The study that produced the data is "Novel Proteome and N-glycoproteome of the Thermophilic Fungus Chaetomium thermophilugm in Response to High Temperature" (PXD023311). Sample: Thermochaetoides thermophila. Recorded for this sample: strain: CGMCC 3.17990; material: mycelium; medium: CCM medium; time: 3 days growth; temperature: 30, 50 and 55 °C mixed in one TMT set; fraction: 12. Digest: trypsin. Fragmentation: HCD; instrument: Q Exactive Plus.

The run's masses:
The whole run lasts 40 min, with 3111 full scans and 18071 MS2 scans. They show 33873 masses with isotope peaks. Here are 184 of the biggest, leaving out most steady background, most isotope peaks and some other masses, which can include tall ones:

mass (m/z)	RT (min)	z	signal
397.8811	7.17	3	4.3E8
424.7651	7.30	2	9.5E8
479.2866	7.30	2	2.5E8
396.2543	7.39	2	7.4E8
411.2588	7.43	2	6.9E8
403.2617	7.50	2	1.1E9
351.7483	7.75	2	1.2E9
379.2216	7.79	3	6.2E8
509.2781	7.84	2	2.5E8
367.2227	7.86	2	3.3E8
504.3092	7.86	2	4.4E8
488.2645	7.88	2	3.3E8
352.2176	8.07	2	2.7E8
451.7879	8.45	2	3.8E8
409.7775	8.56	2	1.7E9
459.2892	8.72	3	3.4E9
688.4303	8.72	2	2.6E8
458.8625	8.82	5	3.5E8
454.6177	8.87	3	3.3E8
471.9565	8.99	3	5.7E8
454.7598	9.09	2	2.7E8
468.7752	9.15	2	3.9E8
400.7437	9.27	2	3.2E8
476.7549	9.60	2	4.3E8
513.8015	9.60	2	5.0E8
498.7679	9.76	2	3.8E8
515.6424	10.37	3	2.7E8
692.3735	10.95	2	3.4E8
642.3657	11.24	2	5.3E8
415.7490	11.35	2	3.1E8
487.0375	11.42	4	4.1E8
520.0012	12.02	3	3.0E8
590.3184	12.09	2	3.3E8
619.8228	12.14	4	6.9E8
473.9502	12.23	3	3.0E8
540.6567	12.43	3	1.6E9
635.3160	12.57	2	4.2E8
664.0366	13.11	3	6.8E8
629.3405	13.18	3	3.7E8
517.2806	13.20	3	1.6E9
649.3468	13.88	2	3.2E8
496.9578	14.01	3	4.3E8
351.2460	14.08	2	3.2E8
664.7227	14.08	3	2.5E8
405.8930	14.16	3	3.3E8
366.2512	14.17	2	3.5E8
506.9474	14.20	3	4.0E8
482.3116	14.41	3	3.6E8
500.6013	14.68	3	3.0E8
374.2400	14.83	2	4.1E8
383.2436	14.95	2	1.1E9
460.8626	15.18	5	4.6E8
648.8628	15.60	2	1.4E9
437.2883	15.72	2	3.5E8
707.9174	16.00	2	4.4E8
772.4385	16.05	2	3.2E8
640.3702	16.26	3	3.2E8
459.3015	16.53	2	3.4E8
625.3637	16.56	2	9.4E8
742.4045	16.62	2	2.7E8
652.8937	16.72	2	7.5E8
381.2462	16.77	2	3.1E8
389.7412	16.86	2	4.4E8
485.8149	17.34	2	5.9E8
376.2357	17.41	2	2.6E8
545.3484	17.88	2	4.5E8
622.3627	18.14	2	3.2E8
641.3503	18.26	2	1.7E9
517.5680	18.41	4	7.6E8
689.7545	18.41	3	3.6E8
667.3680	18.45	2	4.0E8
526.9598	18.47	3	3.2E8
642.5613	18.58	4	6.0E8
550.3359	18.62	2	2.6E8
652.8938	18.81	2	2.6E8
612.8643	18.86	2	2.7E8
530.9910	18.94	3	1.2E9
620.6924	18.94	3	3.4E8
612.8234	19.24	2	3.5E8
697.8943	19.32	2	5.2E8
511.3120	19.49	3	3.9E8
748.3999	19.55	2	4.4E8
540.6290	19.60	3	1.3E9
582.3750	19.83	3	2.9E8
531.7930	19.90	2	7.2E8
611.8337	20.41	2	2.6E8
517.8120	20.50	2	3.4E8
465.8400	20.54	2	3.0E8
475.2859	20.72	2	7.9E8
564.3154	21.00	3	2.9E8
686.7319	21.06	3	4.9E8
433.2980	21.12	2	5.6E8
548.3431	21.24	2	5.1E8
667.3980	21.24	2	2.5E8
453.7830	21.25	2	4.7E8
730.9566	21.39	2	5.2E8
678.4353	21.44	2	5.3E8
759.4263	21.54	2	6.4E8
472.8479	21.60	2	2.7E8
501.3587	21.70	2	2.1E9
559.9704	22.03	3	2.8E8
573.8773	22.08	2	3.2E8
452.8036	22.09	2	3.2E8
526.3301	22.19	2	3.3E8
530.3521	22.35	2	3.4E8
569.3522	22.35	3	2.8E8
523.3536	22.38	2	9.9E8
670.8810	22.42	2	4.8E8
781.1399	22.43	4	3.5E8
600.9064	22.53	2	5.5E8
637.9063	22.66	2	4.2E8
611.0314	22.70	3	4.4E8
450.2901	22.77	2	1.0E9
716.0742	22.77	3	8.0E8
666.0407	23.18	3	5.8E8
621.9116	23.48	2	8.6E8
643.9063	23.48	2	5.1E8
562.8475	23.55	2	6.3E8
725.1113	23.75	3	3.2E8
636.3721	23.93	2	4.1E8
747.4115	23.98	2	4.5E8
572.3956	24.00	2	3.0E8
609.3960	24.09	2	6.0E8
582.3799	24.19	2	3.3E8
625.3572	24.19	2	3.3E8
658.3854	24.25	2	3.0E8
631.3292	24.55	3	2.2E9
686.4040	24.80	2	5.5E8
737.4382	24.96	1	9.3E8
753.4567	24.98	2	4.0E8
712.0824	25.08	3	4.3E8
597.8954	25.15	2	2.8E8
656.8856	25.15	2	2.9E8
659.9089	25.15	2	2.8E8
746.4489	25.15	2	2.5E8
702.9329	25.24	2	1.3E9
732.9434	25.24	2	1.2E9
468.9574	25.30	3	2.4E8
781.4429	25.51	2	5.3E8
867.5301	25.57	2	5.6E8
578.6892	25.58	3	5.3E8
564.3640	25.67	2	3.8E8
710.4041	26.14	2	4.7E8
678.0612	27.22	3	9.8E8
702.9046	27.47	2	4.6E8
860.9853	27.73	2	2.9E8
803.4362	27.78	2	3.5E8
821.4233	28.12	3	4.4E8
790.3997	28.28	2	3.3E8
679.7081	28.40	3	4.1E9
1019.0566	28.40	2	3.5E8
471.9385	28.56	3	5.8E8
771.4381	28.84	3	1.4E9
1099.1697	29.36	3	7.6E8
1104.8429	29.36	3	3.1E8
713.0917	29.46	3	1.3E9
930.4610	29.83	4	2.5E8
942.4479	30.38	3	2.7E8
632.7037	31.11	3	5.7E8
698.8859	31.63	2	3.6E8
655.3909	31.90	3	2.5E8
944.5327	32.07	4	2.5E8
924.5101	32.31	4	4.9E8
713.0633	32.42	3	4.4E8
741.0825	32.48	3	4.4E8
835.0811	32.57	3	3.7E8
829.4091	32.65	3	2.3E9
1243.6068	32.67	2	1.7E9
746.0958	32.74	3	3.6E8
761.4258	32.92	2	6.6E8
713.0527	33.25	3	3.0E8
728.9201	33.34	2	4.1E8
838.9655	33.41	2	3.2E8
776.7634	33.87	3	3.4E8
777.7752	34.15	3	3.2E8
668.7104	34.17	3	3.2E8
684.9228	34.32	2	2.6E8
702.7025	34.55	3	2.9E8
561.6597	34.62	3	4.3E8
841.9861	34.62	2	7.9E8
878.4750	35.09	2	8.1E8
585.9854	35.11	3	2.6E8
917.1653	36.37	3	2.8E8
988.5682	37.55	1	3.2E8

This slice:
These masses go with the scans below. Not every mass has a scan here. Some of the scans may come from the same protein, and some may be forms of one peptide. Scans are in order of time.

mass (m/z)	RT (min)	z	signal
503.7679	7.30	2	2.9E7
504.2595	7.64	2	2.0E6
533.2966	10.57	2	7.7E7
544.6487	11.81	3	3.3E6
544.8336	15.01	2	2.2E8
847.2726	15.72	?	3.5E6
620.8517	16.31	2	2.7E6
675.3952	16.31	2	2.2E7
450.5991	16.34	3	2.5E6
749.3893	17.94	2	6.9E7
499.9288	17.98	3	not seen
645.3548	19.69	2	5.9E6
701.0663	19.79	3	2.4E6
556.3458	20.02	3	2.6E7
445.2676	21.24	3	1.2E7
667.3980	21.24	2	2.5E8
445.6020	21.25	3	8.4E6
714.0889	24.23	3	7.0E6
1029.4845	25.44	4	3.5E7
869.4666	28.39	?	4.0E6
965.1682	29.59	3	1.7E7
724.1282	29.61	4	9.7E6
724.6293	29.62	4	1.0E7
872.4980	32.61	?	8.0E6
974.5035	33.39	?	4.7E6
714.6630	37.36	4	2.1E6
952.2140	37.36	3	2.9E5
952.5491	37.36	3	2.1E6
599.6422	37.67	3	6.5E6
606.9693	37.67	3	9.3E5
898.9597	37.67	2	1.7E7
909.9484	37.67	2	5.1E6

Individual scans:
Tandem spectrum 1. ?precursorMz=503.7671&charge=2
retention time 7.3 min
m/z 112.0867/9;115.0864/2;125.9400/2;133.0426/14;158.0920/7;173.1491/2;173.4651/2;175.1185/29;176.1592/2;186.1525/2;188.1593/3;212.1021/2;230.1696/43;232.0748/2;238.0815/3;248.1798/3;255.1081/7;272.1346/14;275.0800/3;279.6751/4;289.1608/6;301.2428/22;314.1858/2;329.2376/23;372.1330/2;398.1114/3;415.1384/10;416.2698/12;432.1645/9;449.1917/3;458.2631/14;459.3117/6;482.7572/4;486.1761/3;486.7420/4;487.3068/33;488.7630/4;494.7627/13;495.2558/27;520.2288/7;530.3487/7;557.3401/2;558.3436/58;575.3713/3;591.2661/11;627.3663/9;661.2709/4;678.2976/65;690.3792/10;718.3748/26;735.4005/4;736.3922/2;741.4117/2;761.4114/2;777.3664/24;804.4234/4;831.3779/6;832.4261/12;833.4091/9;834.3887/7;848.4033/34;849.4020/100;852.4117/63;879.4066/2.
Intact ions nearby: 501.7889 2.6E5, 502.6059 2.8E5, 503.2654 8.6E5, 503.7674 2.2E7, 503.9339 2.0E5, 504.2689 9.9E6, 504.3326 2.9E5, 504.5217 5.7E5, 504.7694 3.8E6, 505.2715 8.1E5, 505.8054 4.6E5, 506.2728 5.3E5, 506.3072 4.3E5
Top candidate: [TMT6plex]-VSAAC[Carbamidomethyl]NR
Conf.: 99%
Fragment matches: imm R-NH3 at 112.0867, imm C(cam) at 133.0426, y1-NH3 at 158.0920, y1 at 175.1185, cleaved tag at 230.1696, int. AC[Carbamidomethyl] at 232.0748, y2-NH3 at 272.1346, int. C[Carbamidomethyl]N at 275.0800, y2 at 289.1608, a1 at 301.2428, b1 at 329.2376, b2 at 416.2698, y3-NH3 at 432.1645, y3 at 449.1917, a3 at 459.3117, b3 at 487.3068, p-H2O²⁺ at 494.7627, p-NH3²⁺ at 495.2558, y4 at 520.2288, a4 at 530.3487, b4 at 558.3436, y5 at 591.2661, y6-NH3 at 661.2709, y6 at 678.2976, a5 at 690.3792, b5 at 718.3748

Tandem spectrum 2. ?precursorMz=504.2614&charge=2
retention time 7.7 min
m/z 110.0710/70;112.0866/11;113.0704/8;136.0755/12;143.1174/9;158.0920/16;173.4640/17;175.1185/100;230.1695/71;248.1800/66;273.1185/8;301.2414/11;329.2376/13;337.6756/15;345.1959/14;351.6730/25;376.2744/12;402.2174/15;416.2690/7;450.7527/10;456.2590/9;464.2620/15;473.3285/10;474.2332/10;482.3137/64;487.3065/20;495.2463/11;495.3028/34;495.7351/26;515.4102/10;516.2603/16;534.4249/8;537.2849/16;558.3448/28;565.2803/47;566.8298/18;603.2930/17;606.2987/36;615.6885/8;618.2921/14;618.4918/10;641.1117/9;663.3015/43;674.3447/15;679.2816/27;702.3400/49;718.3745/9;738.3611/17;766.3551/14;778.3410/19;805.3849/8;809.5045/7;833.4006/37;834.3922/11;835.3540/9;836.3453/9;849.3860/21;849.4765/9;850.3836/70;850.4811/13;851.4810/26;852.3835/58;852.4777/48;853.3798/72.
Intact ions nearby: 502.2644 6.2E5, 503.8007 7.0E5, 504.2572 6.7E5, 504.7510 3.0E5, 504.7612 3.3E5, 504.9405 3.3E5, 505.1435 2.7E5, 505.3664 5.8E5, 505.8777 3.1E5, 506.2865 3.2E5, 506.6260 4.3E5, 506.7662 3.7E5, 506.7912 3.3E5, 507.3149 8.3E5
Against scan 1, the neutral mass is about 0.99 Da heavier. The peaks in common include that scan's b1, b2, b3, b4, b5 and y1. Moved by the same mass: that scan's y6 to 679.2816.
Top candidate: [TMT6plex]-VSAAC[Carbamidomethyl]N[Deamidated]R
Conf.: 99%
Fragment matches: imm R-NH3 at 112.0866, y1-NH3 at 158.0920, y1 at 175.1185, cleaved tag at 230.1695, y2-NH3 at 273.1185, a1 at 301.2414, b1 at 329.2376, b2 at 416.2690, b3 at 487.3065, b4 at 558.3448, y6 at 679.2816, b5 at 718.3745, b6 at 833.4006

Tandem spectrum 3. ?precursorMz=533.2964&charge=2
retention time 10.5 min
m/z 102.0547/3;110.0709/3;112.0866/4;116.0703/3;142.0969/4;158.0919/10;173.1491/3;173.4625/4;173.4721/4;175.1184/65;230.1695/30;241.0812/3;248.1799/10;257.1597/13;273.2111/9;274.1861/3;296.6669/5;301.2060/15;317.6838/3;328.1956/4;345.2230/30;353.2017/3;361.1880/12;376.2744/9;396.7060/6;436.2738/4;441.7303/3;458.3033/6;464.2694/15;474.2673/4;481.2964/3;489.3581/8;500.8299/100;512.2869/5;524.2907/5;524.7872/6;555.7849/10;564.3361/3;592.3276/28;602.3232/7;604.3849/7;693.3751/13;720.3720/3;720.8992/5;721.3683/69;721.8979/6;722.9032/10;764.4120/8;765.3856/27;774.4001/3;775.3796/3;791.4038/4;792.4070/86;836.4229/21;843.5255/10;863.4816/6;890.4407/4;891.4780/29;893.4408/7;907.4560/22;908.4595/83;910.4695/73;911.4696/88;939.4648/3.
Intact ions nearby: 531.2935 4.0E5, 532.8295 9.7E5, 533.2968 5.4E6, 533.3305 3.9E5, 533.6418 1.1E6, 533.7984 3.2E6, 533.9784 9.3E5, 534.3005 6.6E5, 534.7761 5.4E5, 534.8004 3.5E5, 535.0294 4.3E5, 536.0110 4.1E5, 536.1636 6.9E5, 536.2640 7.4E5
Top candidate: [TMT6plex]-AYQEAVR
Conf.: 99%
Fragment matches: imm E at 102.0547, imm R-NH3 at 112.0866, y1-NH3 at 158.0919, y1 at 175.1184, cleaved tag at 230.1695, y2-NH3 at 257.1597, a1 at 273.2111, y2 at 274.1861, b1 at 301.2060, y3-NH3 at 328.1956, y3 at 345.2230, a2 at 436.2738, b2 at 464.2694, y4 at 474.2673, p-H2O²⁺ at 524.2907, p-NH3²⁺ at 524.7872, a3 at 564.3361, b3 at 592.3276, y5 at 602.3232, a4 at 693.3751, b4 at 721.3683, a5 at 764.4120, y6 at 765.3856, b5-H2O at 774.4001, b5-NH3 at 775.3796, b5 at 792.4070, a6 at 863.4816, b6 at 891.4780

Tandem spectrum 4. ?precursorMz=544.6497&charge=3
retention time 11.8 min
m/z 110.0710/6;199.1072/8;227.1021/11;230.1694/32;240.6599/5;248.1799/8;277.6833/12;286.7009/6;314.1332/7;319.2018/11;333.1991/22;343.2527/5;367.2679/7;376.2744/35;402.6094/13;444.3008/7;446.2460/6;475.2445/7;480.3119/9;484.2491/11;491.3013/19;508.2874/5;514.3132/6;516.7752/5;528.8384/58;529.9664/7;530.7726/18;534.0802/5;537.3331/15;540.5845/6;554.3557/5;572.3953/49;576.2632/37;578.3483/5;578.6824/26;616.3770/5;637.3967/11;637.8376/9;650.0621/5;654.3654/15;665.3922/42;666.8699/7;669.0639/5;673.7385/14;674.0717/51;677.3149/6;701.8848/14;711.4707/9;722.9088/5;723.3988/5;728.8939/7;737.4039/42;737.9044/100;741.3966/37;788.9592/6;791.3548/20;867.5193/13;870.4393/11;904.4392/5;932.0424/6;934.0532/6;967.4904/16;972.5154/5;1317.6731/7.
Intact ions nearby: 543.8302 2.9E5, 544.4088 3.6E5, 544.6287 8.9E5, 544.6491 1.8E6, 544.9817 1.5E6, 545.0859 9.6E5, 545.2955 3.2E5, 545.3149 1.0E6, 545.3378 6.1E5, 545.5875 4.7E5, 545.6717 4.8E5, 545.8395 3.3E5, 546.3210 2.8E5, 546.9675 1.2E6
Top candidate: [TMT6plex]-AC[Carbamidomethyl]DTNIRPVK[TMT6plex]
Conf.: 95%
Fragment matches: cleaved tag at 230.1694, y3²⁺ at 286.7009, y1 at 376.2744, y7²⁺ at 528.8384, b7²⁺ at 530.7726, y3 at 572.3953, b3 at 576.2632, b4 at 677.3149, y4-NH3 at 711.4707, b5 at 791.3548, b6 at 904.4392
Probably co-isolated: [TMT6plex]-LHGQPESYDK[TMT6plex] [z=3] - b2 at 480.3119, y2 at 491.3013, b3 at 537.3331, y3 at 654.3654, b4 at 665.3922, y4 at 741.3966, y5 at 870.4393, y6 at 967.4904

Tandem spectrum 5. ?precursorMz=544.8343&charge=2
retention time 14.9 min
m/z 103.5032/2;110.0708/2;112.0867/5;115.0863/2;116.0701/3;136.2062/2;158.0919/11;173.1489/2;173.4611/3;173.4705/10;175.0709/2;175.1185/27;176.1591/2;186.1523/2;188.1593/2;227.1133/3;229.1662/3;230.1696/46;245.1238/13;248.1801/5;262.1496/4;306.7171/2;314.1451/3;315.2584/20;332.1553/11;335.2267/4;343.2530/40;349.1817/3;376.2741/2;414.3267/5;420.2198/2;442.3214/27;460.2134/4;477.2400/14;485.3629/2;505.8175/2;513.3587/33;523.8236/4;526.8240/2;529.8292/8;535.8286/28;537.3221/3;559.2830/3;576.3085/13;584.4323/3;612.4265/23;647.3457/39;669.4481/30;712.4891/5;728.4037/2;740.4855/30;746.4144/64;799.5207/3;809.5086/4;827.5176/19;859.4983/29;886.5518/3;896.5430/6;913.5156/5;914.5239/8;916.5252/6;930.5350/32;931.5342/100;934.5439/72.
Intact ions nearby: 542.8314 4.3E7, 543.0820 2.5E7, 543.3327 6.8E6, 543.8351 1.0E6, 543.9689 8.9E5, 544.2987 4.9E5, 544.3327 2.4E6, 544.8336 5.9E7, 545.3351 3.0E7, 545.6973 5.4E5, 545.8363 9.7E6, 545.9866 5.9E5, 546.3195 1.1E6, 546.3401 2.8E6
Top candidate: [TMT6plex]-LVAVGASSR
Conf.: 99%
Fragment matches: imm R-NH3 at 112.0867, y1-NH3 at 158.0919, int. SS at 175.0709, y1 at 175.1185, cleaved tag at 230.1696, y2-NH3 at 245.1238, y2 at 262.1496, a1 at 315.2584, y3-NH3 at 332.1553, b1 at 343.2530, y3 at 349.1817, a2 at 414.3267, y4 at 420.2198, b2 at 442.3214, y5-NH3 at 460.2134, y5 at 477.2400, a3 at 485.3629, b3 at 513.3587, p-H2O²⁺ at 535.8286, y6-NH3 at 559.2830, y6 at 576.3085, a4 at 584.4323, b4 at 612.4265, y7 at 647.3457, b5 at 669.4481, a6 at 712.4891, y8-H2O at 728.4037, b6 at 740.4855, y8 at 746.4144, a7 at 799.5207, b7-H2O at 809.5086, b7 at 827.5176, b8-H2O at 896.5430

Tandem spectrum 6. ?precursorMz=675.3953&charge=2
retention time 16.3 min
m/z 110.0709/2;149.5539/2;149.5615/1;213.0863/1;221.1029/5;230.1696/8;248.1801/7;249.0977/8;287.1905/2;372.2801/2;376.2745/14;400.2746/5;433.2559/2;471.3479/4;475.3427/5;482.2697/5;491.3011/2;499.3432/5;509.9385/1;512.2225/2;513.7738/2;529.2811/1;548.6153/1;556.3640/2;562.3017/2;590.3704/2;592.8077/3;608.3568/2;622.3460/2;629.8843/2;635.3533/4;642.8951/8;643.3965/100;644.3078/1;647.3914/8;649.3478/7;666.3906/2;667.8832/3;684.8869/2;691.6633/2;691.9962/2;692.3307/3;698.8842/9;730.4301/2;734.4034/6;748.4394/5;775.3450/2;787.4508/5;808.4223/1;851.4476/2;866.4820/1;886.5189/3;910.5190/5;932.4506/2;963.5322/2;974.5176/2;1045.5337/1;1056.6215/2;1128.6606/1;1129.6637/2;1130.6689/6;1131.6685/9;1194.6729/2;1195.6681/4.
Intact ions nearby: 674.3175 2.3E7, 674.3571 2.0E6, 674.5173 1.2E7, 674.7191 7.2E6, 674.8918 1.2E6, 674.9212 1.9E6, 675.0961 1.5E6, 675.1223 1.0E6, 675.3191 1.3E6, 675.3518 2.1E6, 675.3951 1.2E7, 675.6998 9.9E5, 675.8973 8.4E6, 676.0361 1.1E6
Top candidate: [TMT6plex]-GLVGM[Oxidation]GVDK[TMT6plex]
Conf.: 99%
Fragment matches: cleaved tag at 230.1696, b1 at 287.1905, a2 at 372.2801, y1 at 376.2745, b2 at 400.2746, a3 at 471.3479, y2 at 491.3011, b3 at 499.3432, b4 at 556.3640, y3 at 590.3704, p-CH4SO²⁺ at 643.3965, y4 at 647.3914, p-H2O²⁺ at 666.3906, y5-CH4SO at 730.4301, y6-CH4SO at 787.4508, y6 at 851.4476, y7-CH4SO at 886.5189, b8-CH4SO at 910.5190, b8 at 974.5176

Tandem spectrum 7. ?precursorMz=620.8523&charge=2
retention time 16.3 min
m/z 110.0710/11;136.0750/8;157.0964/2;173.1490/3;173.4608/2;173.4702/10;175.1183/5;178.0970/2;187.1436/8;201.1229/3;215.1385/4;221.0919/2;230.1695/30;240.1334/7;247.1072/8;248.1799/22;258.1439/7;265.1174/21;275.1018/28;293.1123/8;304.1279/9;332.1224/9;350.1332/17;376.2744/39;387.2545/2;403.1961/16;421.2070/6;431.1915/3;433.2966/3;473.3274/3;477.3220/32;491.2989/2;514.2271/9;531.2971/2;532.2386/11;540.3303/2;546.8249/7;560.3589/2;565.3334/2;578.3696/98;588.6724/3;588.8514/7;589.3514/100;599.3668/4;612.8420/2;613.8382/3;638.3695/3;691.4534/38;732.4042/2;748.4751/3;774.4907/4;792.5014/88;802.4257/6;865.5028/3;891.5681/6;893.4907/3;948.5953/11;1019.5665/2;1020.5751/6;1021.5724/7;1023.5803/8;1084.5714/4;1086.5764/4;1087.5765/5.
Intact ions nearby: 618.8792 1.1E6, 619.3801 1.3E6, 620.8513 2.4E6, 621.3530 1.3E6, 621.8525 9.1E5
Top candidate: EYGVTITTK[TMT6plex]
Conf.: 99%
Fragment matches: imm Y at 136.0750, int. GV at 157.0964, int. TI-CO at 187.1436, int. VT at 201.1229, int. TI at 215.1385, int. YG at 221.0919, cleaved tag at 230.1695, int. GVT-H2O at 240.1334, int. GVT at 258.1439, a2 at 265.1174, b2-H2O at 275.1018, b2 at 293.1123, b3-H2O at 332.1224, b3 at 350.1332, y1 at 376.2744, int. YGVT at 421.2070, b4-H2O at 431.1915, y2 at 477.3220, b5-H2O at 532.2386, y3-H2O at 560.3589, y3 at 578.3696, y4 at 691.4534, y5-H2O at 774.4907, y5 at 792.5014, y6 at 891.5681, y7 at 948.5953

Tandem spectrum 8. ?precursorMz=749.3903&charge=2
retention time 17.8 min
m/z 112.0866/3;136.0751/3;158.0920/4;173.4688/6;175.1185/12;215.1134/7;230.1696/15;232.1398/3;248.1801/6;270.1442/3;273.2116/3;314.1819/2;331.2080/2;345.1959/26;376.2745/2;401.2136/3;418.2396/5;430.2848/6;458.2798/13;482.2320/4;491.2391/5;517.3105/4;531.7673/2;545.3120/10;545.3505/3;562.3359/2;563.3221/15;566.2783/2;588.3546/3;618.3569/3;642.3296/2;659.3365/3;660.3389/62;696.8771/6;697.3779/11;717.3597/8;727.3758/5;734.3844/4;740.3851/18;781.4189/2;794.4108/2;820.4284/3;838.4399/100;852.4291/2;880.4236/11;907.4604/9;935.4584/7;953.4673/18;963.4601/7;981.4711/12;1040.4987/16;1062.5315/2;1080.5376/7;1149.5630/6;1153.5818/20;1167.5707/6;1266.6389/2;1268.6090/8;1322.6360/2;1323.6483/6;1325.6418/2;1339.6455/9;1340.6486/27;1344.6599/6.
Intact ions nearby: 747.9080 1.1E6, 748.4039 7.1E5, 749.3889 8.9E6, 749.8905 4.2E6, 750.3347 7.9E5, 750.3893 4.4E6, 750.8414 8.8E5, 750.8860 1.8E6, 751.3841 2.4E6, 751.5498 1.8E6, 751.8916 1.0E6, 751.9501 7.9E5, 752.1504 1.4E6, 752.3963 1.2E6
Top candidate: [TMT6plex]-DLSN[Deamidated]GYTVSVGR
Conf.: 99%
Fragment matches: imm R-NH3 at 112.0866, imm Y at 136.0751, y1-NH3 at 158.0920, y1 at 175.1185, y2-NH3 at 215.1134, cleaved tag at 230.1696, y2 at 232.1398, y3-NH3 at 314.1819, y3 at 331.2080, b1 at 345.1959, y4-NH3 at 401.2136, y4 at 418.2396, a2 at 430.2848, b2 at 458.2798, y5 at 517.3105, b3 at 545.3120, y6 at 618.3569, b4-H2O at 642.3296, b4 at 660.3389, b5 at 717.3597, p-H2O²⁺ at 740.3851, y7 at 781.4189, y8-H2O at 820.4284, y8 at 838.4399, a6 at 852.4291, b6 at 880.4236, y9-H2O at 935.4584, y9 at 953.4673, b7-H2O at 963.4601, b7 at 981.4711, y10 at 1040.4987, b8-H2O at 1062.5315, b8 at 1080.5376, b9-H2O at 1149.5630, y11 at 1153.5818, b9 at 1167.5707, b10 at 1266.6389, b11 at 1323.6483

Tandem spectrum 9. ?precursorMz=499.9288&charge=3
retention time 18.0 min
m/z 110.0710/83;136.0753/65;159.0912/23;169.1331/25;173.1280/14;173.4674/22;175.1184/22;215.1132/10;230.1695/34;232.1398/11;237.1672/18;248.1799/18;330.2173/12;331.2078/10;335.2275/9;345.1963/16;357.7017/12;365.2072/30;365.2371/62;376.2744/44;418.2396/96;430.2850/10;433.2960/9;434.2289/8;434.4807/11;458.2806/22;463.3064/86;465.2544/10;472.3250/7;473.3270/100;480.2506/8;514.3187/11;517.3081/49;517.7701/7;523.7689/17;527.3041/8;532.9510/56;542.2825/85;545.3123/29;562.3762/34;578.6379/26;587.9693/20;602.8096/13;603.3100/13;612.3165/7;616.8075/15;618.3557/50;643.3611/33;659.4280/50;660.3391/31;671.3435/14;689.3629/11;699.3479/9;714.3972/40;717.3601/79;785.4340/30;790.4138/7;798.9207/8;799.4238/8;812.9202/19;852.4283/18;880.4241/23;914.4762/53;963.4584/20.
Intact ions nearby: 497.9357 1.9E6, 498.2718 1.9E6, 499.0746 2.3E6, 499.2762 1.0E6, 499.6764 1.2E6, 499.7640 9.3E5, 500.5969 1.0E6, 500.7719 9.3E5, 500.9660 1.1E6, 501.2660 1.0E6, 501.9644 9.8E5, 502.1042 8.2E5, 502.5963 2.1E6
The same neutral mass as scan 8, in a different charge state and at about the same time. The peaks in common include that scan's b5, b6, y1, y2, y3, y4, y5 and y6.
Top candidate: [TMT6plex]-DLSN[Deamidated]GYTVSVGR
Conf.: 99%
Fragment matches: imm Y at 136.0753, y1 at 175.1184, y2-NH3 at 215.1132, cleaved tag at 230.1695, y2 at 232.1398, y3 at 331.2078, b1 at 345.1963, y4 at 418.2396, a2 at 430.2850, b2 at 458.2806, y5 at 517.3081, b3-H2O at 527.3041, b3 at 545.3123, y6 at 618.3557, b4 at 660.3391, a5 at 689.3629, b5-H2O at 699.3479, b5 at 717.3601, a6 at 852.4283, b6 at 880.4241, b7-H2O at 963.4584

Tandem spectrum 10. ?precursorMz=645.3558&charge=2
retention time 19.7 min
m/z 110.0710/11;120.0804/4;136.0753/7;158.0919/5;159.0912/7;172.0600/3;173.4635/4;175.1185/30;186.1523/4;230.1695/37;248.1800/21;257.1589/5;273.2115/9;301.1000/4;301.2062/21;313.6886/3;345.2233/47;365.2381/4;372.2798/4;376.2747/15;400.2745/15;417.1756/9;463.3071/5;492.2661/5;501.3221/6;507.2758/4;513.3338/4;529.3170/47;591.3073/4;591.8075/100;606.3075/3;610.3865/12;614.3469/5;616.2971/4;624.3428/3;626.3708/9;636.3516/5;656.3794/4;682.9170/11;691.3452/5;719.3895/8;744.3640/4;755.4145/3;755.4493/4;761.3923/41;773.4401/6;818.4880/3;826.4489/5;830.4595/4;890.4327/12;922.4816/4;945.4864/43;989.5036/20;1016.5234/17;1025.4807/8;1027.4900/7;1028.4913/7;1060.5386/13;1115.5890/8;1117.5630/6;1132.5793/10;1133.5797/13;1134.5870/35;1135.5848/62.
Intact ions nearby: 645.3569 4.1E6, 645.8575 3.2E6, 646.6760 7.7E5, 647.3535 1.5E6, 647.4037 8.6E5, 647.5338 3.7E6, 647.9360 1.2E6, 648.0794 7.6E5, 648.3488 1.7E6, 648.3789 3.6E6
Top candidate: [TMT6plex]-AVQ[Deamidated]PFGDAVR
Conf.: 99%
Fragment matches: imm F at 120.0804, y1-NH3 at 158.0919, y1 at 175.1185, cleaved tag at 230.1695, y2-NH3 at 257.1589, a1 at 273.2115, b1 at 301.2062, y3 at 345.2233, a2 at 372.2798, b2 at 400.2745, int. PFGD at 417.1756, a3 at 501.3221, b3 at 529.3170, b4 at 626.3708, p-H2O²⁺ at 636.3516, y7-NH3 at 744.3640, y7 at 761.3923, b5 at 773.4401, b6 at 830.4595, y8 at 890.4327, b7 at 945.4864, y9 at 989.5036, b8 at 1016.5234, b9 at 1115.5890

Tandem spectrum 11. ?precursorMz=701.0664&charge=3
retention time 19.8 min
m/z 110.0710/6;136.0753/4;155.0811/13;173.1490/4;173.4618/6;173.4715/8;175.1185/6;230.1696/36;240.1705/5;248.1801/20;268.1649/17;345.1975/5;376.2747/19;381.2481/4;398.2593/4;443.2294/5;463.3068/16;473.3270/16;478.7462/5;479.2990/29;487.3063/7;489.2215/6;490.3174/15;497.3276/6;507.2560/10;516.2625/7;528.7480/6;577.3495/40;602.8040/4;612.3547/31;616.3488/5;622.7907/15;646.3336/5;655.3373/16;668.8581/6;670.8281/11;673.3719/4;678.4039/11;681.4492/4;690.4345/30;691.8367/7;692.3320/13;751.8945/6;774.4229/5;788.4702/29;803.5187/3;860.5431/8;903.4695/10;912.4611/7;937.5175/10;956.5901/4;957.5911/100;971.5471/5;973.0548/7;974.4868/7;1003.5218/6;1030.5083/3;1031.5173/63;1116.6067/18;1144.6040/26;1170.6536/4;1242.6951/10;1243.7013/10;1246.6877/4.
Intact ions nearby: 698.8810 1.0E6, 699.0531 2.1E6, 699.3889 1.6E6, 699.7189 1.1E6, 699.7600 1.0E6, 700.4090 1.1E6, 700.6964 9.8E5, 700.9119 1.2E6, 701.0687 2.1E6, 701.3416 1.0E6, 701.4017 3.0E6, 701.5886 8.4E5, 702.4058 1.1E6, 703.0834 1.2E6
Top candidate: K[TMT6plex]EEGTEAGIPGIISNK[TMT6plex]
Conf.: 99%
Fragment matches: int. PG at 155.0811, cleaved tag at 230.1696, int. GIP at 268.1649, y1 at 376.2747, int. IPGI at 381.2481, b6-H2O²⁺ at 443.2294, b7-H2O²⁺ at 478.7462, y7²⁺ at 479.2990, b2 at 487.3063, y2 at 490.3174, b8-H2O²⁺ at 507.2560, b8²⁺ at 516.2625, y3 at 577.3495, b3 at 616.3488, b4 at 673.3719, y4 at 690.4345, b5 at 774.4229, y5 at 803.5187, y6 at 860.5431, y7 at 957.5911, a8 at 1003.5218, b8 at 1031.5173, a9 at 1116.6067, b9 at 1144.6040

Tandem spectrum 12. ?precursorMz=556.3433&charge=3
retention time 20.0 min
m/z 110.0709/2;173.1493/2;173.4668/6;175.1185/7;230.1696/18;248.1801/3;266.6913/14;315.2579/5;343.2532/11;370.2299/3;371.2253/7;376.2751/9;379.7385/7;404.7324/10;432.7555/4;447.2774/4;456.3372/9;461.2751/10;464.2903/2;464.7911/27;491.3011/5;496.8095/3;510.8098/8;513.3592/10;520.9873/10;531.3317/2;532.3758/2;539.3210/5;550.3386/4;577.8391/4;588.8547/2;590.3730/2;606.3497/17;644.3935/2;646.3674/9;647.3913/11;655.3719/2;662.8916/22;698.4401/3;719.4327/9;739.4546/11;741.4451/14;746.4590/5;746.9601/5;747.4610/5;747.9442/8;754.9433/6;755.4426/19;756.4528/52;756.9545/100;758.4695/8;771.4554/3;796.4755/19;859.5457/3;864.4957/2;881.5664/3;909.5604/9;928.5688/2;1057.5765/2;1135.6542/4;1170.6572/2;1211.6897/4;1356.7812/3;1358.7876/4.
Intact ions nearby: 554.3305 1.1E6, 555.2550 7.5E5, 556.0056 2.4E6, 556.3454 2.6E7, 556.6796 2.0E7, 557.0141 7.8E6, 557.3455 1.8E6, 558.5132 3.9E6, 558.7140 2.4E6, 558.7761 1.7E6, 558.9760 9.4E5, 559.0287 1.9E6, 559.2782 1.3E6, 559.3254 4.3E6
Top candidate: [TMT6plex]-LIGPEGLPEK[TMT6plex]R
Conf.: 99%
Fragment matches: y1 at 175.1185, cleaved tag at 230.1696, y2²⁺ at 266.6913, a1 at 315.2579, b1 at 343.2532, y4-NH3²⁺ at 371.2253, y4²⁺ at 379.7385, b2 at 456.3372, y6²⁺ at 464.7911, b3 at 513.3592, y2 at 532.3758, p-H2O³⁺ at 550.3386, y8²⁺ at 577.8391, y9²⁺ at 606.3497, y3-NH3 at 644.3935, y10²⁺ at 662.8916, b5 at 739.4546, y4-NH3 at 741.4451, b10²⁺ at 746.9601, b10²⁺ 13C at 747.4610, y4 at 758.4695, b6 at 796.4755, a7 at 881.5664, b7 at 909.5604, y6 at 928.5688, b9 at 1135.6542, y9 at 1211.6897

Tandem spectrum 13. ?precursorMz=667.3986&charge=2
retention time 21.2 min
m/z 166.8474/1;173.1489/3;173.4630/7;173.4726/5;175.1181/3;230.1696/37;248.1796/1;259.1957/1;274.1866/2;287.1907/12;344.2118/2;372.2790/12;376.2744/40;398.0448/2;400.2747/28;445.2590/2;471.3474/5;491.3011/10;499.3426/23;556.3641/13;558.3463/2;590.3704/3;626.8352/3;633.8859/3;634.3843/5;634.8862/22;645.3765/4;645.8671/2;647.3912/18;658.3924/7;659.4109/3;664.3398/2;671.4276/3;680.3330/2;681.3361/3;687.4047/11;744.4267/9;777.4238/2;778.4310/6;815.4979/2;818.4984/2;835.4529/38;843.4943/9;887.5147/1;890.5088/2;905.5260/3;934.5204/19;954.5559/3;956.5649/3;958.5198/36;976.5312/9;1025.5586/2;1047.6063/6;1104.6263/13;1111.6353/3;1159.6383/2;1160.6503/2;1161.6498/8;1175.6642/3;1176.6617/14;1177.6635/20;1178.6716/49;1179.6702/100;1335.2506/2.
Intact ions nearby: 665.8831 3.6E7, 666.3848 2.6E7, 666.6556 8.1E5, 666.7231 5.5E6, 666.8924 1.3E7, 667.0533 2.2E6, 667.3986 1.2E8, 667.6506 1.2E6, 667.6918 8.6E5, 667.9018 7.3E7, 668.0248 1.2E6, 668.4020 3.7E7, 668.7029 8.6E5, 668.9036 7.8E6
Against scan 6, this peptide measures about 15.99 Da lighter. Shared peaks include scan 6's b1, b2, b3, b4, y1, y2, y3 and y4. Shifted by that mass: scan 6's b8 to 958.5198, y6 to 835.4529.
Top candidate: [TMT6plex]-GLVGMGVDK[TMT6plex]
Conf.: 99%
Fragment matches: cleaved tag at 230.1696, a1 at 259.1957, b1 at 287.1907, a2 at 372.2790, y1 at 376.2744, b2 at 400.2747, a3 at 471.3474, y2 at 491.3011, b3 at 499.3426, b4 at 556.3641, y3 at 590.3704, y4 at 647.3912, p-H2O²⁺ at 658.3924, a5 at 659.4109, b5 at 687.4047, b6 at 744.4267, y5 at 778.4310, a7 at 815.4979, y6 at 835.4529, b7 at 843.4943, y7 at 934.5204, b8 at 958.5198, y8 at 1047.6063
Probably co-isolated: [TMT6plex]-NTIIFSPTGR [z=2] - y1 at 175.1181, b2 at 445.2590, b3 at 558.3463, y6 at 664.3398, b4 at 671.4276, y7 at 777.4238, b5 at 818.4984, y8 at 890.5088, b6 at 905.5260, b9 at 1160.6503

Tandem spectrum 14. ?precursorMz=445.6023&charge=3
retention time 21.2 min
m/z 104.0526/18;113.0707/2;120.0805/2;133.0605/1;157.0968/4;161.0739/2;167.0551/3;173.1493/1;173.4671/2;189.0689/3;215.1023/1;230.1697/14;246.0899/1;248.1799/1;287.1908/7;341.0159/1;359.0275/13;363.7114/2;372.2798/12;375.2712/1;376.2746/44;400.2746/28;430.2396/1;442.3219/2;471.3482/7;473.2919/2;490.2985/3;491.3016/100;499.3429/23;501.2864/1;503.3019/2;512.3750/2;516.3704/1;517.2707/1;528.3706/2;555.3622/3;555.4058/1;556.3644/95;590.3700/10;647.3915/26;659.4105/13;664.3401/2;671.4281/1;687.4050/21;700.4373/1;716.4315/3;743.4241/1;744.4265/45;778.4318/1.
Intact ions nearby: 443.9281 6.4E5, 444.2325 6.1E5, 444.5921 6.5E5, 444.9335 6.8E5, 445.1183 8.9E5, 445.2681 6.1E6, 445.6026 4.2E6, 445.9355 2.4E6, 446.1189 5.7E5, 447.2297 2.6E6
Top candidate: [TMT6plex]-GLVGMGVDK[TMT6plex] as its M+1 isotope
Conf.: 99%
Fragment matches: imm M at 104.0526, int. VG at 157.0968, int. GM-CO at 161.0739, int. GM at 189.0689, int. VD at 215.1023, cleaved tag at 230.1697, int. GMG at 246.0899, b1 at 287.1908, a2 at 372.2798, y1 at 376.2746, b2 at 400.2746, a3 at 471.3482, y2-H2O at 473.2919, y2 at 491.3016, b3 at 499.3429, a4 at 528.3706, b4 at 556.3644, y3 at 590.3700, y4 at 647.3915, a5 at 659.4105, b5 at 687.4050, a6 at 716.4315, b6 at 744.4265, y5 at 778.4318

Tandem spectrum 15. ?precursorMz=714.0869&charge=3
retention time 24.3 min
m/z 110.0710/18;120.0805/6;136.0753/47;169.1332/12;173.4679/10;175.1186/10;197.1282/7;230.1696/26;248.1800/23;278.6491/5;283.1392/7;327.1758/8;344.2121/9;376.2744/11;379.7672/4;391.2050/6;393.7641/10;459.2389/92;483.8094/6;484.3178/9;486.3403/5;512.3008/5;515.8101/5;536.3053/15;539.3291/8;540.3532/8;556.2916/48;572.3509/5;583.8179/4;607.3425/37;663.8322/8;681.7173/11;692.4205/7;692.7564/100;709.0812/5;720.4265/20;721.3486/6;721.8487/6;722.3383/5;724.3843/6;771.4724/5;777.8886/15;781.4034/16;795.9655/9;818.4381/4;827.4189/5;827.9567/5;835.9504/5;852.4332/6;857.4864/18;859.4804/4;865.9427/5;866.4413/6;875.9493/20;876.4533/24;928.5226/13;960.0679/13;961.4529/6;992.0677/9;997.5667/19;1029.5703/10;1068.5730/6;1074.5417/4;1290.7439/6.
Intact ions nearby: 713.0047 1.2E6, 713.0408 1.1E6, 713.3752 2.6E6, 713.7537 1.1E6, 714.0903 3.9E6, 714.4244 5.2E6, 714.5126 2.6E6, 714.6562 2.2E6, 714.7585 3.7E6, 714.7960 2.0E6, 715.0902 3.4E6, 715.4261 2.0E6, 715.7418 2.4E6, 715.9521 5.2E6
Top candidate: [TMT6plex]-QAK[TMT6plex]PM[Oxidation]LPEVGELVVR
Conf.: 90%
Fragment matches: y1 at 175.1186, cleaved tag at 230.1696, b3²⁺ at 393.7641, y4 at 486.3403, b5²⁺ at 515.8101, b6²⁺ at 572.3509, p-CH4SO³⁺ at 692.7564, y7 at 771.4724, b11²⁺ at 827.9567, y9 at 997.5667, y12-CH4SO at 1290.7439

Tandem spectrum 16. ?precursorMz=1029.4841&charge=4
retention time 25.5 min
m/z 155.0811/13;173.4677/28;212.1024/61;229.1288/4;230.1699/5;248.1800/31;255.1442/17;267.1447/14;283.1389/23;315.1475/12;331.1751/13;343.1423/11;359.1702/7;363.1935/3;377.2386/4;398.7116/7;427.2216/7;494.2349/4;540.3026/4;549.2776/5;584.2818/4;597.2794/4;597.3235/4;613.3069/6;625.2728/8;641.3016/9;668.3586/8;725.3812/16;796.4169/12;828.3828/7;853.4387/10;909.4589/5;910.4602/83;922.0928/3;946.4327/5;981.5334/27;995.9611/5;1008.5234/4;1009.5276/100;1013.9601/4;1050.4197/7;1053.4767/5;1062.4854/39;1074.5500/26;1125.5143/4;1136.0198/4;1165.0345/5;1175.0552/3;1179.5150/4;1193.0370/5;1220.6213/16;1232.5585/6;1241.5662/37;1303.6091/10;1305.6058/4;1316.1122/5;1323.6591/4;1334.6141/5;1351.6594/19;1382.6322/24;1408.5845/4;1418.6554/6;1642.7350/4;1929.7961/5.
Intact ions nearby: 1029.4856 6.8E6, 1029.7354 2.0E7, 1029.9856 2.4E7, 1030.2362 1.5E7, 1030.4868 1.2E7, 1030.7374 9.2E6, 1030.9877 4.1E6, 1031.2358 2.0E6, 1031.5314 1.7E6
Top candidate: none found

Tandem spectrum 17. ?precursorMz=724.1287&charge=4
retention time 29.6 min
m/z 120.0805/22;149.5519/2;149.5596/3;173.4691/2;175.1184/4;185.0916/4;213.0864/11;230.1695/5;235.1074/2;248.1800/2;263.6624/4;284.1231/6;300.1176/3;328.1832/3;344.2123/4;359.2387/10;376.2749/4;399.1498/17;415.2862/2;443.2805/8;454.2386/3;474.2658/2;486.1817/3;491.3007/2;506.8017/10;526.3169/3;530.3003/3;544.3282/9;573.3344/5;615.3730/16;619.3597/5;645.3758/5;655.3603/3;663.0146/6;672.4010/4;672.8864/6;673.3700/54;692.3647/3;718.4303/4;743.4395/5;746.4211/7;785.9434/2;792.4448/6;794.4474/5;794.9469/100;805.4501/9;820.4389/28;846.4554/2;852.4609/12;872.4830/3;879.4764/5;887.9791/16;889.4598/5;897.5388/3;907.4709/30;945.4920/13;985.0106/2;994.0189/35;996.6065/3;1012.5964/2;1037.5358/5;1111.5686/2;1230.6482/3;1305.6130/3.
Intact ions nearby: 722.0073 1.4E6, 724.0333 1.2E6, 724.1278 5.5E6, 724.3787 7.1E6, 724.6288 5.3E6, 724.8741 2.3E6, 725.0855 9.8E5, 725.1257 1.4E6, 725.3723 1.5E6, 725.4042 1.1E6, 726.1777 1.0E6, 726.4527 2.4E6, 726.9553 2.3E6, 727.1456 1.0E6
Top candidate: [TMT6plex]-NVTEFSPDADPFDK[TMT6plex]EAVVDLAR
Conf.: 99%
Fragment matches: imm F at 120.0805, y1 at 175.1184, int. SP at 185.0916, int. PD at 213.0864, cleaved tag at 230.1695, int. FS at 235.1074, int. PDA at 284.1231, int. SPD at 300.1176, int. VDL at 328.1832, b1 at 344.2123, y3 at 359.2387, int. PDAD at 399.1498, a2 at 415.2862, b2 at 443.2805, y4 at 474.2658, b3-H2O at 526.3169, y12³⁺ at 530.3003, b3 at 544.3282, y5 at 573.3344, y9²⁺ at 615.3730, a4 at 645.3758, b4-H2O at 655.3603, y16³⁺ at 663.0146, y6 at 672.4010, y10²⁺ at 672.8864, b4 at 673.3700, y7 at 743.4395, y11²⁺ at 746.4211, y12-H2O²⁺ at 785.9434, a5 at 792.4448, y12²⁺ at 794.9469, b5 at 820.4389, int. PFDK[TMT6plex]E at 846.4554, y13²⁺ at 852.4609, y8 at 872.4830, a6 at 879.4764, y14²⁺ at 887.9791, b6-H2O at 889.4598, b6 at 907.4709, y15²⁺ at 945.4920, y16-H2O²⁺ at 985.0106, y16²⁺ at 994.0189, y17²⁺ at 1037.5358, b10 at 1305.6130

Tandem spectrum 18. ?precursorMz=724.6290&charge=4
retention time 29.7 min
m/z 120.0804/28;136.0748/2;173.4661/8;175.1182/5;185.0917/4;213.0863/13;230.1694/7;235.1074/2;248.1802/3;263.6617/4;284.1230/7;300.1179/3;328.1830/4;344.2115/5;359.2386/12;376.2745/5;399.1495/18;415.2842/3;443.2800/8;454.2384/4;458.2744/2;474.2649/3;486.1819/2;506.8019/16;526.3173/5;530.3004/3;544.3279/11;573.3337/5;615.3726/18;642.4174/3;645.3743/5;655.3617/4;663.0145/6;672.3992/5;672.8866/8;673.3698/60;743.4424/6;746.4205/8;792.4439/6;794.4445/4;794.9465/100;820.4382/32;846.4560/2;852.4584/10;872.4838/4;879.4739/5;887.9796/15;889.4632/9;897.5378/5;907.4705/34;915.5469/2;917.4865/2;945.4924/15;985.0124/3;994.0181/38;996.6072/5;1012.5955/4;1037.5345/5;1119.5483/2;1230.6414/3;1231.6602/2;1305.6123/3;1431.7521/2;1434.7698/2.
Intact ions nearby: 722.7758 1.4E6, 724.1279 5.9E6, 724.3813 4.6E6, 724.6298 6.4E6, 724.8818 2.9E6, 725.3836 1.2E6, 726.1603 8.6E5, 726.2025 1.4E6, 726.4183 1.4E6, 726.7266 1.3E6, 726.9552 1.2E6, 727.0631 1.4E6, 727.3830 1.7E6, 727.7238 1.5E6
Top candidate: [TMT6plex]-NVTEFSPDADPFDK[TMT6plex]EAVVDLAR as its M+2 isotope
Conf.: 99%
Fragment matches: imm F at 120.0804, y1 at 175.1182, int. SP at 185.0917, int. PD at 213.0863, cleaved tag at 230.1694, int. FS at 235.1074, int. PDA at 284.1230, int. SPD at 300.1179, int. VDL at 328.1830, b1 at 344.2115, y3 at 359.2386, int. PDAD at 399.1495, a2 at 415.2842, b2 at 443.2800, y4 at 474.2649, b3-H2O at 526.3173, y12³⁺ at 530.3004, b3 at 544.3279, y5 at 573.3337, y9²⁺ at 615.3726, a4 at 645.3743, b4-H2O at 655.3617, y16³⁺ at 663.0145, y6 at 672.3992, y10²⁺ at 672.8866, b4 at 673.3698, y7 at 743.4424, y11²⁺ at 746.4205, a5 at 792.4439, y12²⁺ at 794.9465, b5 at 820.4382, int. PFDK[TMT6plex]E at 846.4560, y13²⁺ at 852.4584, y8 at 872.4838, a6 at 879.4739, y14²⁺ at 887.9796, b6-H2O at 889.4632, b6 at 907.4705, int. PFDK[TMT6plex]EA at 917.4865, y15²⁺ at 945.4924, y16-H2O²⁺ at 985.0124, y16²⁺ at 994.0181, y17²⁺ at 1037.5345, b8 at 1119.5483, b10 at 1305.6123

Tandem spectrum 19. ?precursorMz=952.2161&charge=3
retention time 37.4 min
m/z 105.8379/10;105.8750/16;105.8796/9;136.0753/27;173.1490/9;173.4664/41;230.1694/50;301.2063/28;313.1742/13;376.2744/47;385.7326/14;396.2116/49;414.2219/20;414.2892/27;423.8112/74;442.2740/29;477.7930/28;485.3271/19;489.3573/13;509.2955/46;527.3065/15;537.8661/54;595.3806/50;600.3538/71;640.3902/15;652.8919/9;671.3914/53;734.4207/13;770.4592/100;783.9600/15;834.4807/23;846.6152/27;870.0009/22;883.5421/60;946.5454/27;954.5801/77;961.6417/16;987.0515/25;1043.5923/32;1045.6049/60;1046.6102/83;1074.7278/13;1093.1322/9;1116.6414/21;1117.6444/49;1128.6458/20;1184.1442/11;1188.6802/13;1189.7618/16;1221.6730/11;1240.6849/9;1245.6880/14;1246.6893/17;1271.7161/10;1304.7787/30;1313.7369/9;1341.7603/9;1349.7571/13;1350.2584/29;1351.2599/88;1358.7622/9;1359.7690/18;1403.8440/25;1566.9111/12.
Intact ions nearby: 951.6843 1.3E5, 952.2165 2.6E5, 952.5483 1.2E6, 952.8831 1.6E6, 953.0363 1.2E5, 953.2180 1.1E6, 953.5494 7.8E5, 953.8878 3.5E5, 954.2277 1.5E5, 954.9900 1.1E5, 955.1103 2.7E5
Top candidate: [TMT6plex]-ALANAVLAYATYVDDLDK[TMT6plex]LK[TMT6plex]
Conf.: 98%
Fragment matches: imm Y at 136.0753, cleaved tag at 230.1694, b1 at 301.2063, y1 at 376.2744, b2 at 414.2892, y3²⁺ at 423.8112, b3 at 485.3271, y2 at 489.3573, y5²⁺ at 537.8661, y6²⁺ at 595.3806, y7²⁺ at 652.8919, y9²⁺ at 783.9600, y10²⁺ at 834.4807, y3 at 846.6152, y11²⁺ at 870.0009, p-NH3³⁺ at 946.5454, y4 at 961.6417, y13²⁺ at 987.0515, y14²⁺ at 1043.5923, y5 at 1074.7278, y15²⁺ at 1093.1322, y16²⁺ at 1128.6458, y6 at 1189.7618, b11-NH3 at 1271.7161, y7 at 1304.7787, y8 at 1403.8440, y9 at 1566.9111

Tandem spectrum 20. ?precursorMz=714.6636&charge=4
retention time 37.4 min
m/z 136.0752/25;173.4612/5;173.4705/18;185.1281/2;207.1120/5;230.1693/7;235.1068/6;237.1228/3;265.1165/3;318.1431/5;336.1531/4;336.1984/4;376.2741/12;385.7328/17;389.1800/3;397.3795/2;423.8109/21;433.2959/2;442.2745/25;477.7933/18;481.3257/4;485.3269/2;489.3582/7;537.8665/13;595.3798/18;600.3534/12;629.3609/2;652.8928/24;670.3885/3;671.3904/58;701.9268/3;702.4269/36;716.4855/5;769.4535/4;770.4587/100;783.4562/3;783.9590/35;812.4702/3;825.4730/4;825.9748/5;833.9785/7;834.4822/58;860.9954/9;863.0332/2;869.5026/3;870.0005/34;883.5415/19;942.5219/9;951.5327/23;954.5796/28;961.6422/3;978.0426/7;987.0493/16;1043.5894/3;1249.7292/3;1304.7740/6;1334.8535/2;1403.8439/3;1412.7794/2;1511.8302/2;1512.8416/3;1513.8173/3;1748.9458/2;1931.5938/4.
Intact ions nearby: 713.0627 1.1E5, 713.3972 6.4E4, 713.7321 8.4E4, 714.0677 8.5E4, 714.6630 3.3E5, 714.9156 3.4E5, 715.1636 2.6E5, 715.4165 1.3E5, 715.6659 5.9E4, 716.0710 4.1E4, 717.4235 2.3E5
Relative to scan 19, this peptide measures about 1.00 Da heavier. Shared peaks include that scan's y7, y7²⁺, y8, y9²⁺, y10²⁺, y11²⁺, y13²⁺ and y14²⁺.
Top candidate: [TMT6plex]-ALAN[Deamidated]AVLAYATYVDDLDK[TMT6plex]LK[TMT6plex]
Conf.: 99%
Fragment matches: imm Y at 136.0752, int. LA at 185.1281, int. AY-CO at 207.1120, cleaved tag at 230.1693, int. AY at 235.1068, int. TY-CO at 237.1228, int. TY at 265.1165, int. YAT-H2O at 318.1431, int. YAT at 336.1531, y1 at 376.2741, y3²⁺ at 423.8109, y4²⁺ at 481.3257, b3 at 485.3269, y2 at 489.3582, y5²⁺ at 537.8665, y6²⁺ at 595.3798, b4 at 600.3534, y7²⁺ at 652.8928, b5 at 671.3904, y8²⁺ at 702.4269, b6 at 770.4587, y9²⁺ at 783.9590, y10-H2O²⁺ at 825.4730, y10-NH3²⁺ at 825.9748, y10²⁺ at 834.4822, y11-H2O²⁺ at 860.9954, y11²⁺ at 870.0005, b7 at 883.5415, y12-H2O²⁺ at 942.5219, y12²⁺ at 951.5327, b8 at 954.5796, y4 at 961.6422, y13-H2O²⁺ at 978.0426, y13²⁺ at 987.0493, y14²⁺ at 1043.5894, y7 at 1304.7740, y8 at 1403.8439

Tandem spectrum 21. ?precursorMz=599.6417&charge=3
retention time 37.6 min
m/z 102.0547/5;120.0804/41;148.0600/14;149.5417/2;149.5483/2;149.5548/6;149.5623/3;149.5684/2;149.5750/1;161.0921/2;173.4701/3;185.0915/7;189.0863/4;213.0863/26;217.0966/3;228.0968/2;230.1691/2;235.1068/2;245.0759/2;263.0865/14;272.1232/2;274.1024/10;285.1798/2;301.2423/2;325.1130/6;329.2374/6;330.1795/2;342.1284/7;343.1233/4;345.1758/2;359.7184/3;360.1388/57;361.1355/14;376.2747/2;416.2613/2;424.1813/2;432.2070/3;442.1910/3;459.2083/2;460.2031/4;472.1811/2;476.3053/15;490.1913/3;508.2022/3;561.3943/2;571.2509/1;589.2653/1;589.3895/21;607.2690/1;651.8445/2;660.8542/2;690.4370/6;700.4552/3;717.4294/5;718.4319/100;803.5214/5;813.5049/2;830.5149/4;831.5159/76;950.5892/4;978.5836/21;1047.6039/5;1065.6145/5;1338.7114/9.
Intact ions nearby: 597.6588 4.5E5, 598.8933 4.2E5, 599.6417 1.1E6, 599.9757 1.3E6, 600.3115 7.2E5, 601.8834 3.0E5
Top candidate: [TMT6plex]-VFLELFSTGDVPDE
Conf.: 99%
Fragment matches: imm E at 102.0547, imm F at 120.0804, y1 at 148.0600, int. ST-CO at 161.0921, int. PD-CO at 185.0915, int. ST at 189.0863, int. PD at 213.0863, int. FS-H2O at 217.0966, cleaved tag at 230.1691, int. FS at 235.1068, y2-H2O at 245.0759, y2 at 263.0865, int. GDV at 272.1232, int. TGD at 274.1024, a1 at 301.2423, b1 at 329.2374, y3-H2O at 342.1284, y3 at 360.1388, int. STGD at 361.1355, y4 at 459.2083, b2 at 476.3053, a3 at 561.3943, b3 at 589.3895, a4 at 690.4370, b4 at 718.4319, a5 at 803.5214, b5-H2O at 813.5049, b5 at 831.5159, a6 at 950.5892, b6 at 978.5836, b7-H2O at 1047.6039, b7 at 1065.6145, b10 at 1338.7114

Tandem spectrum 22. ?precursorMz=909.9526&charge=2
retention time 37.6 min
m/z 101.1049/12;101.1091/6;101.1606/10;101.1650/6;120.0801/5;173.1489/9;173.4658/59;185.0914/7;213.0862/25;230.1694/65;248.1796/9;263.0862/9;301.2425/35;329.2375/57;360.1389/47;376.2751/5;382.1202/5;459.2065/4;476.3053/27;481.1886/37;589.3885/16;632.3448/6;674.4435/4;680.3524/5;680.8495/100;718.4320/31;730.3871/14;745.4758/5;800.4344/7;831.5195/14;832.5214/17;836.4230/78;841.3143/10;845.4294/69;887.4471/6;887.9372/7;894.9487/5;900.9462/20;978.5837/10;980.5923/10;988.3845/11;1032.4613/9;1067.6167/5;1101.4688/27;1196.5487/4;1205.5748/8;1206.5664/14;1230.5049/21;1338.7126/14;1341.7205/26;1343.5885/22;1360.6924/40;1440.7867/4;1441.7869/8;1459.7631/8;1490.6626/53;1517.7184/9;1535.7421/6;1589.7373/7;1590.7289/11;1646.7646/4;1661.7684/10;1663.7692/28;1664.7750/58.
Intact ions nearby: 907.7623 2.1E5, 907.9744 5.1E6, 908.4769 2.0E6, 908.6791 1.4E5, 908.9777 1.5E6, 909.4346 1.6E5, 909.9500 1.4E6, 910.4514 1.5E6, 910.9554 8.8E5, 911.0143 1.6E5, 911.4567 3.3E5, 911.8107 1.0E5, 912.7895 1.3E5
Compared with scan 21, the neutral mass is about 21.99 Da heavier. Shared peaks include that scan's b2, b3, b4, b5, b6, y2, y3 and y4. Shifted by that mass: that scan's b10 to 1360.6924.
Top candidate: [TMT6plex]-VFLELFSTGDVPDE plus a sodium ion in place of a proton (+21.982 Da), site not determined
Conf.: 90%
Fragment matches: imm F at 120.0801, cleaved tag at 230.1694, y2 at 263.0862, a1 at 301.2425, b1 at 329.2375, y3 at 360.1389, y4 at 459.2065, b2 at 476.3053, b3 at 589.3885, b4 at 718.4320, b5 at 831.5195, y8 at 841.3143, p-H2O²⁺ at 900.9462, b6 at 978.5837, y9 at 988.3845, y10 at 1101.4688, y11 at 1230.5049, y12 at 1343.5885, b10 at 1360.6924, b11 at 1459.7631, y13 at 1490.6626

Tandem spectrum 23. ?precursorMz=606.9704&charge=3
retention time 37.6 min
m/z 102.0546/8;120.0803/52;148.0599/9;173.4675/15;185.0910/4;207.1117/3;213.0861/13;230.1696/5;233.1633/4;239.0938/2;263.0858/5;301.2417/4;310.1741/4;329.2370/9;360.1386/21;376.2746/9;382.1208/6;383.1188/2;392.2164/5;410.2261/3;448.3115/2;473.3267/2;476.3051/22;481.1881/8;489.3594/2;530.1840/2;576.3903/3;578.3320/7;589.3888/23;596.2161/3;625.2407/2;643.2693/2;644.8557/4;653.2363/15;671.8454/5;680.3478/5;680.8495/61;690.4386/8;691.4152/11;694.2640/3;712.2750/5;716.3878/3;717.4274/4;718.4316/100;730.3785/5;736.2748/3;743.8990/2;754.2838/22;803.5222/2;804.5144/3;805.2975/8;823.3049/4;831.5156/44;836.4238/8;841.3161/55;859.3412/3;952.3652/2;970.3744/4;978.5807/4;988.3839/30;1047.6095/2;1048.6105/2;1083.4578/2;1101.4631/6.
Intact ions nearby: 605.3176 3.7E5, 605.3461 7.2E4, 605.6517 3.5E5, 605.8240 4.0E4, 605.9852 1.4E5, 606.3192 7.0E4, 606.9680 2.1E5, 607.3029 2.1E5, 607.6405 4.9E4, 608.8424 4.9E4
Same neutral mass as scan 22, at another charge and at about the same time. Recurring here: scan 22's b4, b5, b6, y2, y3, y8, y9 and y10.
Top candidate: [TMT6plex]-VFLELFSTGDVPDE, carrying a sodium ion in place of a proton (+21.982 Da) at an undetermined site
Conf.: 90%
Fragment matches: imm E at 102.0546, imm F at 120.0803, y1 at 148.0599, int. PD-CO at 185.0910, int. PD at 213.0861, cleaved tag at 230.1696, y2 at 263.0858, a1 at 301.2417, b1 at 329.2370, y3 at 360.1386, int. STGD[Cation:Na] at 383.1188, a2 at 448.3115, b2 at 476.3051, b3 at 589.3888, y5 at 596.2161, y6 at 653.2363, a4 at 690.4386, b4 at 718.4316, y7-H2O at 736.2748, y7 at 754.2838, a5 at 803.5222, y8-H2O at 823.3049, b5 at 831.5156, y8 at 841.3161, y9-H2O at 970.3744, b6 at 978.5807, y9 at 988.3839, b7-H2O at 1047.6095, b7-H2O 13C at 1048.6105, y10-H2O at 1083.4578, y10 at 1101.4631

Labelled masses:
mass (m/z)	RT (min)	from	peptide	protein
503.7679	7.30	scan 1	[TMT6plex]-VSAAC[Carbamidomethyl]NR	Aspartate-semialdehyde dehydrogenase (G0S1T1)
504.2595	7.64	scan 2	[TMT6plex]-VSAAC[Carbamidomethyl]N[Deamidated]R	Aspartate-semialdehyde dehydrogenase (G0S1T1)
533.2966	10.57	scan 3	[TMT6plex]-AYQEAVR	phosphoserine transaminase (G0S7H2)
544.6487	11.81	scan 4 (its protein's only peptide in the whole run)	[TMT6plex]-AC[Carbamidomethyl]DTNIRPVK[TMT6plex]	Vacuolar import and degradation protein (G0S6G6) (rests on one peptide)
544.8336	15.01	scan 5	[TMT6plex]-LVAVGASSR	Aspartate-semialdehyde dehydrogenase (G0S1T1)
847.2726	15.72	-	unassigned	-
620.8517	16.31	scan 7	EYGVTITTK[TMT6plex]	nitric oxide dioxygenase (G0S336)
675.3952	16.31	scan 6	[TMT6plex]-GLVGM[Oxidation]GVDK[TMT6plex]	nitric oxide dioxygenase (G0S336)
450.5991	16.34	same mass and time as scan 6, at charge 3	[TMT6plex]-GLVGM[Oxidation]GVDK[TMT6plex]	nitric oxide dioxygenase (G0S336)
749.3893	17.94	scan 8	[TMT6plex]-DLSN[Deamidated]GYTVSVGR	Aspartate-semialdehyde dehydrogenase (G0S1T1)
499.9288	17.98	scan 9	[TMT6plex]-DLSN[Deamidated]GYTVSVGR	Aspartate-semialdehyde dehydrogenase (G0S1T1)
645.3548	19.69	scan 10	[TMT6plex]-AVQ[Deamidated]PFGDAVR	nitric oxide dioxygenase (G0S336)
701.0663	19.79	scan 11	K[TMT6plex]EEGTEAGIPGIISNK[TMT6plex]	nitric oxide dioxygenase (G0S336)
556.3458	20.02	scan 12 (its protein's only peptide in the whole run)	[TMT6plex]-LIGPEGLPEK[TMT6plex]R	Metallo-beta-lactamase domain-containing protein (G0S1D5) (rests on one peptide)
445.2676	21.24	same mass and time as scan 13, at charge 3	[TMT6plex]-GLVGMGVDK[TMT6plex]	nitric oxide dioxygenase (G0S336)
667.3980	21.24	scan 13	[TMT6plex]-GLVGMGVDK[TMT6plex]	nitric oxide dioxygenase (G0S336)
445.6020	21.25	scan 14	[TMT6plex]-GLVGMGVDK[TMT6plex] as its M+1 isotope	nitric oxide dioxygenase (G0S336)
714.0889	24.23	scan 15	[TMT6plex]-QAK[TMT6plex]PM[Oxidation]LPEVGELVVR	Aspartate-semialdehyde dehydrogenase (G0S1T1)
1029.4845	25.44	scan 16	unassigned	-
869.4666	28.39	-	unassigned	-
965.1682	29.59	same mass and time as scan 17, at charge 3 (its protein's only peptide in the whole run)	[TMT6plex]-NVTEFSPDADPFDK[TMT6plex]EAVVDLAR	Uncharacterized protein (G0SB26) (rests on one peptide)
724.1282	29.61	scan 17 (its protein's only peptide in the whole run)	[TMT6plex]-NVTEFSPDADPFDK[TMT6plex]EAVVDLAR	Uncharacterized protein (G0SB26) (rests on one peptide)
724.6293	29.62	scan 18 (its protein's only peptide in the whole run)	[TMT6plex]-NVTEFSPDADPFDK[TMT6plex]EAVVDLAR as its M+2 isotope	Uncharacterized protein (G0SB26) (rests on one peptide)
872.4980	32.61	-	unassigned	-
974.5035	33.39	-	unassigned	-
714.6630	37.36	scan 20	[TMT6plex]-ALAN[Deamidated]AVLAYATYVDDLDK[TMT6plex]LK[TMT6plex]	nitric oxide dioxygenase (G0S336)
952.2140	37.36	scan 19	[TMT6plex]-ALANAVLAYATYVDDLDK[TMT6plex]LK[TMT6plex]	nitric oxide dioxygenase (G0S336)
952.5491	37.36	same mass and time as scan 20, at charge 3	[TMT6plex]-ALAN[Deamidated]AVLAYATYVDDLDK[TMT6plex]LK[TMT6plex]	nitric oxide dioxygenase (G0S336)
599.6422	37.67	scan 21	[TMT6plex]-VFLELFSTGDVPDE	nitric oxide dioxygenase (G0S336)
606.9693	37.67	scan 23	[TMT6plex]-VFLELFSTGDVPDE plus a sodium ion in place of a proton (+21.982 Da), site not determined	nitric oxide dioxygenase (G0S336)
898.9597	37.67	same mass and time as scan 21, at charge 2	[TMT6plex]-VFLELFSTGDVPDE	nitric oxide dioxygenase (G0S336)
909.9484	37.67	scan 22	[TMT6plex]-VFLELFSTGDVPDE with a sodium ion in place of a proton (+21.982 Da); the site is not settled	nitric oxide dioxygenase (G0S336)

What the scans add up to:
- Scans 1, 2, 5, 8, 9 and 15: 4 peptides of Aspartate-semialdehyde dehydrogenase (CTHT_0014710, G0S1T1, Chaetomium thermophilum). These scans cover residues 34-42, 56-70, 238-244 and 310-321 of its 362 residues.
- Scans 6, 7, 10, 11, 13, 14, 19, 20, 21, 22 and 23: 6 peptides of nitric oxide dioxygenase (CTHT_0019520, G0S336, Chaetomium thermophilum). These scans cover residues 22-30, 59-78, 229-244, 318-327, 397-405 and 408-421 of its 421 residues.